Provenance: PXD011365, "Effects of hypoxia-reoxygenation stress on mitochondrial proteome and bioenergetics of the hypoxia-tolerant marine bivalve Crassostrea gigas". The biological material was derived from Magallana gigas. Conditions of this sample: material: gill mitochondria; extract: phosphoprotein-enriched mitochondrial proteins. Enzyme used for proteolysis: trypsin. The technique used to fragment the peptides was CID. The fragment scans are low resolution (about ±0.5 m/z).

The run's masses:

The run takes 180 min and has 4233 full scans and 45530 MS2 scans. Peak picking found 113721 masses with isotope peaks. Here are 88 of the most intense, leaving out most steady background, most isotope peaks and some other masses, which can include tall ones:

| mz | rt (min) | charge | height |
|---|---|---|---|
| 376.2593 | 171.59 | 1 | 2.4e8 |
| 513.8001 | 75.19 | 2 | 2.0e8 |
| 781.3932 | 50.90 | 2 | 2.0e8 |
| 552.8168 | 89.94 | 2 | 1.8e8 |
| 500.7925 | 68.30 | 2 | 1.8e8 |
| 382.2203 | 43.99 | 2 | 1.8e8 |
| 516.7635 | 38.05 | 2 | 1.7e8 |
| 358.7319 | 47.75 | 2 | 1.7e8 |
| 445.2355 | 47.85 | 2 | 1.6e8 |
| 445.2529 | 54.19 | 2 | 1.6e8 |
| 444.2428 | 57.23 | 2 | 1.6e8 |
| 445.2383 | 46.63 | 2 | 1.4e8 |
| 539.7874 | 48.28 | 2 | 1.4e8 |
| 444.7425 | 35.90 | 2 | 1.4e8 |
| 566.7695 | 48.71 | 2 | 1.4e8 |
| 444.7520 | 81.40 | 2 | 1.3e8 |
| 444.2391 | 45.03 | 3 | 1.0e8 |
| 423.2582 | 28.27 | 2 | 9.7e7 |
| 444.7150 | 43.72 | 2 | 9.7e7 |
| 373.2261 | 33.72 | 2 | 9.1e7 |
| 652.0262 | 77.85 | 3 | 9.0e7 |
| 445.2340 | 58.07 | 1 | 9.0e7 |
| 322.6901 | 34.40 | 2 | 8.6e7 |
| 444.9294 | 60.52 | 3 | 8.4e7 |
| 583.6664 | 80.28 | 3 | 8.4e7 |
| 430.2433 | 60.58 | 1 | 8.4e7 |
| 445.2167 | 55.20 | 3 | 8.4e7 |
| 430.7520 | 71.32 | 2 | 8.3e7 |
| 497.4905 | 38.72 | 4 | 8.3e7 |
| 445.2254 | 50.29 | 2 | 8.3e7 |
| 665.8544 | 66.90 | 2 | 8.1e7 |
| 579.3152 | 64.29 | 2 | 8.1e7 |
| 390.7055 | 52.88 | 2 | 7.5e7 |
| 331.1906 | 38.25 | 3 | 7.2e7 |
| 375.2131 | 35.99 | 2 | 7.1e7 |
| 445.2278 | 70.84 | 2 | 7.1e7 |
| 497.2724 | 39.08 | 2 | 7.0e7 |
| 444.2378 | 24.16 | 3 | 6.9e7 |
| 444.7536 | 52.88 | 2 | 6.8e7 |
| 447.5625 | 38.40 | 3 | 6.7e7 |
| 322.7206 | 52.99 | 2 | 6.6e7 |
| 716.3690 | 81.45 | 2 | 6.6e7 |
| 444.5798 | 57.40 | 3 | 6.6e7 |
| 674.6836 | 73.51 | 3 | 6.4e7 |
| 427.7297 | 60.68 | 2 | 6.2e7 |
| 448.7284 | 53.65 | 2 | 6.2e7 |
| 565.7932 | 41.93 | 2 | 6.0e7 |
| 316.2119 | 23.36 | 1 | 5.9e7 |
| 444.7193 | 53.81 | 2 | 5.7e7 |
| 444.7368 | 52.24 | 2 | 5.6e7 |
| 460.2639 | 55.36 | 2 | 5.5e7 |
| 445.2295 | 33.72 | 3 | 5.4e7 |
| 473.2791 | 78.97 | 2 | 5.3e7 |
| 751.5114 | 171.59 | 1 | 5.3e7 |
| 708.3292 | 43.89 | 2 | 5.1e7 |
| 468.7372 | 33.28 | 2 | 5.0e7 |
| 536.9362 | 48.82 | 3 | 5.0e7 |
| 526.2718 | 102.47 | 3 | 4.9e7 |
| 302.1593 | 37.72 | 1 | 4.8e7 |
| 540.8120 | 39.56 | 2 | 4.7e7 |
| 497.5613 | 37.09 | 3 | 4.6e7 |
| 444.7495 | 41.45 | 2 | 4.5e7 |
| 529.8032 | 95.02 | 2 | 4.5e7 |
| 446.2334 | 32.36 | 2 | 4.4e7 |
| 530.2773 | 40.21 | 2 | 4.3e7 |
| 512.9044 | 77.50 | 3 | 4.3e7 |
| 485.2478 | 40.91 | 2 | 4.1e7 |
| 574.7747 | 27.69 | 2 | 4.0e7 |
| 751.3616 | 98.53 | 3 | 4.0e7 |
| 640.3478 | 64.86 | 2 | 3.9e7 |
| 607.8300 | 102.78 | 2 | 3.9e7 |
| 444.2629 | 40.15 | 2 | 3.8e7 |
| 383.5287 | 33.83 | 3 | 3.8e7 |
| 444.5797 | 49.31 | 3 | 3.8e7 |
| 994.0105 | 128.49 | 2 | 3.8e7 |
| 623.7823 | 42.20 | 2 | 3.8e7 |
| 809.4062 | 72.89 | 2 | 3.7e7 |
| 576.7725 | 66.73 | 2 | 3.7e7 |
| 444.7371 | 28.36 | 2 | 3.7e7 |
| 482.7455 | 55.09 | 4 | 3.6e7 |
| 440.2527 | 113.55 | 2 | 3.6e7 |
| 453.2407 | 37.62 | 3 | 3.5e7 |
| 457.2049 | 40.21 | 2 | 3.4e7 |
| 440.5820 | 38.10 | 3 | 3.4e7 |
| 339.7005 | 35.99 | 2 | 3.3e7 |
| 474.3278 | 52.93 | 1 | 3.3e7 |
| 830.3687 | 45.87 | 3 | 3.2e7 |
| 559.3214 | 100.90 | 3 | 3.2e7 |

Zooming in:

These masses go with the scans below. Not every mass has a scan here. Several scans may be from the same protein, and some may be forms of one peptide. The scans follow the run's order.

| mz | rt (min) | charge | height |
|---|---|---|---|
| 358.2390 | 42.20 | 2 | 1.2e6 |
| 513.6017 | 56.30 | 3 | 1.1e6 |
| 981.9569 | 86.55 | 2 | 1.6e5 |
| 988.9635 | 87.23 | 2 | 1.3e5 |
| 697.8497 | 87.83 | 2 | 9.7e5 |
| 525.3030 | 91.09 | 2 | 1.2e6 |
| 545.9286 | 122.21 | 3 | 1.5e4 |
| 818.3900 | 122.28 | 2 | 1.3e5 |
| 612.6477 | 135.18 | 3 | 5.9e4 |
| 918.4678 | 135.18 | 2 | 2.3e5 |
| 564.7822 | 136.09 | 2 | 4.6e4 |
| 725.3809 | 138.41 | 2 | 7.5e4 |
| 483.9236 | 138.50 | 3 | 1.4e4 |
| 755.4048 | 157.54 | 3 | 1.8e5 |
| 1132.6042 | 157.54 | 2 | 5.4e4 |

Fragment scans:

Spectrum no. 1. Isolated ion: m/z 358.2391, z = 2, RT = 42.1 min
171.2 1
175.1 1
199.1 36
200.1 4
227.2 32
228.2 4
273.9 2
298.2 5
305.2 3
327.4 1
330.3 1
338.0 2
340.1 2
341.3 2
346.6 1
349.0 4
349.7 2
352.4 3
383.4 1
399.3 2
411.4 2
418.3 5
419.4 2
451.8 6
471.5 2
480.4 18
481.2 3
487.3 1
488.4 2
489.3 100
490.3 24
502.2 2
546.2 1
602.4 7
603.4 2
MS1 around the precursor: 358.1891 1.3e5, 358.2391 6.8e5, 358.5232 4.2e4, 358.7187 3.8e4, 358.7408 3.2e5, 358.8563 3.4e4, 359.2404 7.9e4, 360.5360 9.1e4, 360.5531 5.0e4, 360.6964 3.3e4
Explained peaks: 305.2 (y3); 418.3 (y4); 489.3 (y5); 602.4 (y6); 227.2 (b2); 298.2 (b3); 199.1 (a2); 419.4 (y4 M+1); 490.3 (y5 M+1); 603.4 (y6 M+1)
Proposed peptide: LLAIGTK (medium, 70%); alternatively none of these (very low, 30%)

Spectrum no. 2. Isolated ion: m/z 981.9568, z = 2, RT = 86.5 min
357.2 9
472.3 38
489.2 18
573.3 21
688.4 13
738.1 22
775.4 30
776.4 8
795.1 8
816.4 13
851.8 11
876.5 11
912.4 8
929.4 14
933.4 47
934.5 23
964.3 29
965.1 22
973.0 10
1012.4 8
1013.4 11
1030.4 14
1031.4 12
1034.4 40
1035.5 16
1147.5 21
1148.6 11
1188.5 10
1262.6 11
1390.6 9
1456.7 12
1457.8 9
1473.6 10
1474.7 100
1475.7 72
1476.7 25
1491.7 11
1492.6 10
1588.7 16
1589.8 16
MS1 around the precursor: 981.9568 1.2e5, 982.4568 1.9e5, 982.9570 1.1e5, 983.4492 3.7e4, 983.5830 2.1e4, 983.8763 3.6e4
Explained peaks: 472.3 (y4); 573.3 (y5); 688.4 (y6); 775.4 (y7); 876.5 (y8); 933.4 (y9); 1034.4 (y10); 1147.5 (y11); 1262.6 (y12); 1474.7 (y14); 738.1 (y14 2+); 1588.7 (y15); 795.1 (y15 2+); 489.2 (b4); 816.4 (b7); 929.4 (b8); 1030.4 (b9); 1188.5 (b11); 1390.6 (b13); 1491.7 (b14); 1456.7 (y14-H2O); 912.4 (b8-NH3); 1012.4 (b9-H2O); 1013.4 (b9-NH3); 1473.6 (b14-H2O); 357.2 (y3-H2O or b3-H2O); 973.0 (parent-H2O 2+); 776.4 (y7 M+1); 934.5 (y9 M+1); 1035.5 (y10 M+1); 1148.6 (y11 M+1); 1457.8 (y14-H2O M+1); 1475.7 (y14 M+1); 1492.6 (b14 M+1); 1589.8 (y15 M+1)
Proposed peptide: C[+57.0215]TLNPDDLTGTSDTPISR (high, 99%)

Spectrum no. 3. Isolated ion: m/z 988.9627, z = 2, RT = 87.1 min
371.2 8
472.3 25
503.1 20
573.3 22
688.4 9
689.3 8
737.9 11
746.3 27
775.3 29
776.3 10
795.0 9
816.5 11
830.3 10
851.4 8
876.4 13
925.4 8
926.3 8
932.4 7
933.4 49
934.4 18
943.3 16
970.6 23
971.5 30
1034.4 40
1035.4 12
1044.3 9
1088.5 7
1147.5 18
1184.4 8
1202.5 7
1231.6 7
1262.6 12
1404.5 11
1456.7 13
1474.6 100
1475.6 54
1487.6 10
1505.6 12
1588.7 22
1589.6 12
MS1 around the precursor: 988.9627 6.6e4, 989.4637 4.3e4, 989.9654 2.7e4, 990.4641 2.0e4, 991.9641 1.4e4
Relative to scan 2, this peptide measures about 14.01 Da heavier. Shared peaks include scan 2's y9, y10, y11, y12, y14, y14 2+, y15 and y15 2+. Moved by the same mass: that scan's b4 to 503.1, b7 to 830.3, b8 to 943.3, b9 to 1044.3, b11 to 1202.5.
Explained peaks: 472.3 (y4); 573.3 (y5); 688.4 (y6); 775.3 (y7); 876.4 (y8); 933.4 (y9); 1034.4 (y10); 1147.5 (y11); 1262.6 (y12); 1474.6 (y14); 737.9 (y14 2+); 1588.7 (y15); 795.0 (y15 2+); 851.4 (y16 2+); 503.1 (b4); 830.3 (b7); 943.3 (b8); 1044.3 (b9); 1202.5 (b11); 1404.5 (b13); 1505.6 (b14); 1456.7 (y14-H2O); 371.2 (b3-H2O); 925.4 (b8-H2O); 926.3 (b8-NH3); 1184.4 (b11-H2O); 1487.6 (b14-H2O); 776.3 (y7 M+1); 934.4 (y9 M+1); 1035.4 (y10 M+1); 1475.6 (y14 M+1); 1589.6 (y15 M+1)
Proposed peptide: C[+71.0371]TLNPDDLTGTSDTPISR (medium, 75%); alternatively none of these (very low, 25%)

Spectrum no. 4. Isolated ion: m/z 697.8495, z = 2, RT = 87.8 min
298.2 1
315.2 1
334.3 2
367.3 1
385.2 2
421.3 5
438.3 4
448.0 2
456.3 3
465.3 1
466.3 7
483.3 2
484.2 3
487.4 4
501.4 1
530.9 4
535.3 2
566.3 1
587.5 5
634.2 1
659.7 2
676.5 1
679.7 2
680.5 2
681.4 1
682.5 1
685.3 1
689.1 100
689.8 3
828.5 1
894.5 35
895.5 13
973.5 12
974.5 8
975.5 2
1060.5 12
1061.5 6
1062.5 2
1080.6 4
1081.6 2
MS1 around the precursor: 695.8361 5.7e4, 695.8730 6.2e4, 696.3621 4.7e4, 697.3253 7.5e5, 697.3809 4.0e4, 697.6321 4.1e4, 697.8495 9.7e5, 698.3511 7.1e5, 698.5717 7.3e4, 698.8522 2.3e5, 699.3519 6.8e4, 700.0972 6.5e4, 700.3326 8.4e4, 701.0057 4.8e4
Explained peaks: 535.3 (y5); 894.5 (y8); 1080.6 (y10); 385.2 (b3-NH3); 484.2 (b4-NH3); 689.1 (parent-H2O 2+); 895.5 (y8 M+1); 1081.6 (y10 M+1)
Proposed peptide: QWSVPYVETSAK (fairly high, 90%)

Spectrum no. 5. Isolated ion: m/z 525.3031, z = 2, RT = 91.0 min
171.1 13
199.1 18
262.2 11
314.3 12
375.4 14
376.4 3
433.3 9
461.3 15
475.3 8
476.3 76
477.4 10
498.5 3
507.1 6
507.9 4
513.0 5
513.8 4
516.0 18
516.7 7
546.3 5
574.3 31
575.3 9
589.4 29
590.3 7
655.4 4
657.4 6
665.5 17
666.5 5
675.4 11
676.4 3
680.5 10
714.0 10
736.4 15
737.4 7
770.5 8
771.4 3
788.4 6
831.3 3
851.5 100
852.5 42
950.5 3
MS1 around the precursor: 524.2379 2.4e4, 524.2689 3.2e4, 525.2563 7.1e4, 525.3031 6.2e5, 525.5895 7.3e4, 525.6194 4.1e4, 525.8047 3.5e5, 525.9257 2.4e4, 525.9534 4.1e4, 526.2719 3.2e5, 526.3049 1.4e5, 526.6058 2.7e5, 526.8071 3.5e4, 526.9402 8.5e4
Explained peaks: 262.2 (y2); 375.4 (y3); 476.3 (y4); 589.4 (y5); 736.4 (y6); 851.5 (y7); 950.5 (y8); 199.1 (b2); 314.3 (b3); 461.3 (b4); 574.3 (b5); 675.4 (b6); 788.4 (b7); 657.4 (b6-H2O); 770.5 (b7-H2O); 171.1 (a2); 433.3 (a4); 546.3 (a5); 376.4 (y3 M+1); 477.4 (y4 M+1); 575.3 (b5 M+1); 590.3 (y5 M+1); 676.4 (b6 M+1); 737.4 (y6 M+1); 771.4 (b7-H2O M+1); 852.5 (y7 M+1)
Proposed peptide: VVDFITISR (high, 99%)

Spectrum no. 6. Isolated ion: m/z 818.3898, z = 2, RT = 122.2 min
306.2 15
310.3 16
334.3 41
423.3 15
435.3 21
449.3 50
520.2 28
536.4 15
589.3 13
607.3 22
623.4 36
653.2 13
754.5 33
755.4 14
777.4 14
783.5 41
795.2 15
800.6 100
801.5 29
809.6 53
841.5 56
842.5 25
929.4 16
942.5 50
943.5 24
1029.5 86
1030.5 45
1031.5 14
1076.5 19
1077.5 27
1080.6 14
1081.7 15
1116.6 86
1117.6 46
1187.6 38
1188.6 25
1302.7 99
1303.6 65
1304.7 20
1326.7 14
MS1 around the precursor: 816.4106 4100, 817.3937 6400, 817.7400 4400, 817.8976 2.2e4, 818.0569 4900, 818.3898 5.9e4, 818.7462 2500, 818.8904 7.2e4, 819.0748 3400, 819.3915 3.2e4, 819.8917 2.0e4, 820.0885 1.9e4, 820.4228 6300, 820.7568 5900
Explained peaks: 310.3 (y2); 423.3 (y3); 536.4 (y4); 623.4 (y5); 754.5 (y6); 841.5 (y7); 942.5 (y8); 1029.5 (y9); 1116.6 (y10); 1187.6 (y11); 1302.7 (y12); 334.3 (b2); 449.3 (b3); 520.2 (b4); 607.3 (b5); 795.2 (b7); 1326.7 (b12); 589.3 (b5-H2O); 777.4 (b7-H2O); 306.2 (a2); 809.6 (parent-H2O 2+); 755.4 (y6 M+1); 842.5 (y7 M+1); 943.5 (y8 M+1); 1030.5 (y9 M+1); 1117.6 (y10 M+1); 1188.6 (y11 M+1); 1303.6 (y12 M+1)
Proposed peptide: FWDASSTSMSLLYK (high, 99%)

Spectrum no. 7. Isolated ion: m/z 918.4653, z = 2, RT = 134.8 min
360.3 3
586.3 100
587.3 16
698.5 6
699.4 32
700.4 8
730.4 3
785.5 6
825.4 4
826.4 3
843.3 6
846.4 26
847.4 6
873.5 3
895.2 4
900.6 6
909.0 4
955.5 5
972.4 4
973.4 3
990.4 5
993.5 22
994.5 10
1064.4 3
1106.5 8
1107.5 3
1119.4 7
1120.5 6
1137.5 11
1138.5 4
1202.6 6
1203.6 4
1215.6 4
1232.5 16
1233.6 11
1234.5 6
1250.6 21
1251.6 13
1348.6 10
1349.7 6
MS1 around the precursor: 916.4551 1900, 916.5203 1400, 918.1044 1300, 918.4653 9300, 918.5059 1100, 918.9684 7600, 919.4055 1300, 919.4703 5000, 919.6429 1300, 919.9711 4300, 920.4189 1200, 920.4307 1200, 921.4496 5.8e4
Explained peaks: 360.3 (y3); 586.3 (y5); 699.4 (y6); 846.4 (y7); 993.5 (y8); 1106.5 (y9); 1348.6 (y11); 730.4 (b7); 843.3 (b8); 990.4 (b9); 1137.5 (b10); 1250.6 (b11); 825.4 (b8-H2O); 972.4 (b9-H2O); 1232.5 (b11-H2O); 587.3 (y5 M+1); 700.4 (y6 M+1); 847.4 (y7 M+1); 994.5 (y8 M+1); 1107.5 (y9 M+1); 1138.5 (b10 M+1); 1251.6 (b11 M+1); 1349.7 (y11 M+1)
Proposed peptide: SDVSVNQLFFLPEQGR (high, 99%)

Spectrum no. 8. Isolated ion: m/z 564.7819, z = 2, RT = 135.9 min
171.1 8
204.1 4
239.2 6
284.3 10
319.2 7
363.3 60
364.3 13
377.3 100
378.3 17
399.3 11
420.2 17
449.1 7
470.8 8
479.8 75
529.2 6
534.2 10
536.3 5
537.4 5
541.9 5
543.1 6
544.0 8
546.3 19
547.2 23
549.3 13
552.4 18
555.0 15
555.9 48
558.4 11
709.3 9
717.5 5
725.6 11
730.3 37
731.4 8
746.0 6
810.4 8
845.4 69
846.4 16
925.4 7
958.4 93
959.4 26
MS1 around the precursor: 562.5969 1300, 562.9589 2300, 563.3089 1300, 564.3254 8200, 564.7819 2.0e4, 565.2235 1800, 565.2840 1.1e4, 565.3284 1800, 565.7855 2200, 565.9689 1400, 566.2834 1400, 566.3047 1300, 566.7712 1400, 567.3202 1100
Explained peaks: 204.1 (y2); 319.2 (y3); 420.2 (y4); 730.3 (y6); 845.4 (y7); 958.4 (y8); 479.8 (y8 2+); 536.3 (y9 2+); 171.1 (b2); 399.3 (b4); 709.3 (b6); 810.4 (b7); 925.4 (b8); 549.3 (y5-H2O); 470.8 (y8-H2O 2+); 284.3 (b3 or y5 2+); 555.9 (parent-H2O 2+); 731.4 (y6 M+1); 846.4 (y7 M+1); 959.4 (y8 M+1)
Proposed peptide: GILDYFTDGK (high, 99%)

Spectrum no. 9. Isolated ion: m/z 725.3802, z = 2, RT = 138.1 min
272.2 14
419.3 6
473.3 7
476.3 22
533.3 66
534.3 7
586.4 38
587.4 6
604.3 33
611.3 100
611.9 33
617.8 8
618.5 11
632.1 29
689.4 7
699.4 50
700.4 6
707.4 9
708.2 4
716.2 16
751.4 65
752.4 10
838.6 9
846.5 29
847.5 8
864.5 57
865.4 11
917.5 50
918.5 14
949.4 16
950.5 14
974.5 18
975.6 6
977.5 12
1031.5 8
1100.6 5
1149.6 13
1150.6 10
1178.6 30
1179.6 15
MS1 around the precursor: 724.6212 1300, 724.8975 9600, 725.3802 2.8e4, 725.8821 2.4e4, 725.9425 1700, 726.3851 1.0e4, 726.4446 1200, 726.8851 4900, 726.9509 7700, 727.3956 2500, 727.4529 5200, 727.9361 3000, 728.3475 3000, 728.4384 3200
Explained peaks: 272.2 (y2); 419.3 (y3); 476.3 (y4); 533.3 (y5); 604.3 (y6); 751.4 (y7); 864.5 (y8); 977.5 (y9); 611.3 (y11 2+); 473.3 (b4); 586.4 (b5); 699.4 (b6); 846.5 (b7); 917.5 (b8); 974.5 (b9); 1031.5 (b10); 1178.6 (b11); 716.2 (parent-H2O 2+); 534.3 (y5 M+1); 700.4 (b6 M+1); 752.4 (y7 M+1); 865.4 (y8 M+1); 918.5 (b8 M+1); 975.6 (b9 M+1); 1179.6 (b11 M+1)
Proposed peptide: LDPFIIFAGGM[+15.9949]PR (high, 99%)

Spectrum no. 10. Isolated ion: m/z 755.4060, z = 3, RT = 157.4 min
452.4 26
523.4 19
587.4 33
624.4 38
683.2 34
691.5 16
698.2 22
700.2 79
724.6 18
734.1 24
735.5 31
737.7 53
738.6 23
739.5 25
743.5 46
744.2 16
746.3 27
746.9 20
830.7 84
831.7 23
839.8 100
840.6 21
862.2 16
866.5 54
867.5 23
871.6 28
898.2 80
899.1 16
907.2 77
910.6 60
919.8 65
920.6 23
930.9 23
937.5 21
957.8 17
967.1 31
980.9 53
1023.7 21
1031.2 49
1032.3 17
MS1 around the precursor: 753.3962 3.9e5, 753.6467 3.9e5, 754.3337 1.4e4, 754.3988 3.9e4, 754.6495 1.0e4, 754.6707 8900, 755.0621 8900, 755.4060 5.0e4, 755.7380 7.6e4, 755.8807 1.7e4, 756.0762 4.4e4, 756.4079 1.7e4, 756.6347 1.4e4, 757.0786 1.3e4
Explained peaks: 452.4 (y4); 523.4 (y5); 624.4 (y6); 866.5 (y8); 839.8 (y16 2+); 919.8 (y17 2+); 587.4 (b5); 937.5 (b9); 700.2 (b13 2+); 871.6 (b16 2+); 907.2 (b17 2+); 980.9 (b18 2+); 1031.2 (b19 2+); 898.2 (b17-H2O 2+); 867.5 (y8 M+1)
Proposed peptide: VTLLC[+57.0215]PGPVFSNLLETAFTGK (fairly high, 90%)

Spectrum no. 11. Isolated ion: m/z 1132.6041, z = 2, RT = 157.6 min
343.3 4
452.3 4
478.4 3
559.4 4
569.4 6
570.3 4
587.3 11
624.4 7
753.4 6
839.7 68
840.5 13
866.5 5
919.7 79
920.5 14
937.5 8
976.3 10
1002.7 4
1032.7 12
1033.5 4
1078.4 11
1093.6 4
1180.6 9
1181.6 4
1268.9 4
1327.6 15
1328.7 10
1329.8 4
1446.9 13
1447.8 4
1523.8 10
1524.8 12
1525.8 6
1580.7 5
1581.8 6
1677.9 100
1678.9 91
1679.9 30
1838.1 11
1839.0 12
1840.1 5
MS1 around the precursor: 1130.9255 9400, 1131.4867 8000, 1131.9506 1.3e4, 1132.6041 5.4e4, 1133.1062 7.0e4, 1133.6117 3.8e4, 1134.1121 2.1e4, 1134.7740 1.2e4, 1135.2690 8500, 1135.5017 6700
The same neutral mass as scan 10, at another charge and at about the same time. Shared peaks include that scan's b5, b9, y4, y6, y8, y16 2+ and y17 2+.
Explained peaks: 452.3 (y4); 624.4 (y6); 753.4 (y7); 866.5 (y8); 1093.6 (y10); 1180.6 (y11); 1327.6 (y12); 1523.8 (y14); 1580.7 (y15); 1677.9 (y16); 839.7 (y16 2+); 1838.1 (y17); 919.7 (y17 2+); 976.3 (y18 2+); 1032.7 (y19 2+); 587.3 (b5); 937.5 (b9); 569.4 (b5-H2O); 559.4 (a5); 1181.6 (y11 M+1); 1328.7 (y12 M+1); 1581.8 (y15 M+1); 1678.9 (y16 M+1); 1839.0 (y17 M+1)
Proposed peptide: VTLLC[+57.0215]PGPVFSNLLETAFTGK (high, 99%)

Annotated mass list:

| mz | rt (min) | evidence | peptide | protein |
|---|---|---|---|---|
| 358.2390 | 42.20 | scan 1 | LLAIGTK (uncertain) | Lethal(2) giant larvae protein-like protein 1 (A0A8W8IU92), if the peptide is right |
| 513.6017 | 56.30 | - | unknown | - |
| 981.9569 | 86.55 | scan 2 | C[+57.0215]TLNPDDLTGTSDTPISR | Lethal(2) giant larvae protein-like protein 1 (A0A8W8IU92) |
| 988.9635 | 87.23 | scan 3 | C[+71.0371]TLNPDDLTGTSDTPISR (uncertain) | Lethal(2) giant larvae protein-like protein 1 (A0A8W8IU92), if the peptide is right |
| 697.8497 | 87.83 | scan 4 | QWSVPYVETSAK | small monomeric GTPase (A0A8W8M3W9) |
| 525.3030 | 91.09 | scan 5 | VVDFITISR | Lethal(2) giant larvae protein-like protein 1 (A0A8W8IU92) |
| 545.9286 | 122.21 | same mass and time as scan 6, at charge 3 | FWDASSTSMSLLYK | Lethal(2) giant larvae protein-like protein 1 (A0A8W8IU92) |
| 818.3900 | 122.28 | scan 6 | FWDASSTSMSLLYK | Lethal(2) giant larvae protein-like protein 1 (A0A8W8IU92) |
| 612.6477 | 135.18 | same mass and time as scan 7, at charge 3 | SDVSVNQLFFLPEQGR | Lethal(2) giant larvae protein-like protein 1 (A0A8W8IU92) |
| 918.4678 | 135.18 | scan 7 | SDVSVNQLFFLPEQGR | Lethal(2) giant larvae protein-like protein 1 (A0A8W8IU92) |
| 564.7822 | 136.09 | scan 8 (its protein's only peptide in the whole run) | GILDYFTDGK | Uncharacterized protein (A0A8W8J2N6) (rests on one peptide) |
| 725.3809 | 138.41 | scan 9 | LDPFIIFAGGM[+15.9949]PR | Lethal(2) giant larvae protein-like protein 1 (A0A8W8IU92) |
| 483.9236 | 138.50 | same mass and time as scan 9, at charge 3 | LDPFIIFAGGM[+15.9949]PR | Lethal(2) giant larvae protein-like protein 1 (A0A8W8IU92) |
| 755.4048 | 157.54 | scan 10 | VTLLC[+57.0215]PGPVFSNLLETAFTGK | Dehydrogenase/reductase SDR family member 7 (A0A8W8HVK5) |
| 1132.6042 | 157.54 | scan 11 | VTLLC[+57.0215]PGPVFSNLLETAFTGK | Dehydrogenase/reductase SDR family member 7 (A0A8W8HVK5) |

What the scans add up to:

- Scans 2, 5, 6, 7 and 9: 5 peptides of Lethal(2) giant larvae protein-like protein 1 (A0A8W8IU92, Magallana gigas). These scans cover residues 75-90, 288-300, 328-336, 448-461 and 624-641 of its 1120 residues. Scans 1 and 3 may belong here too.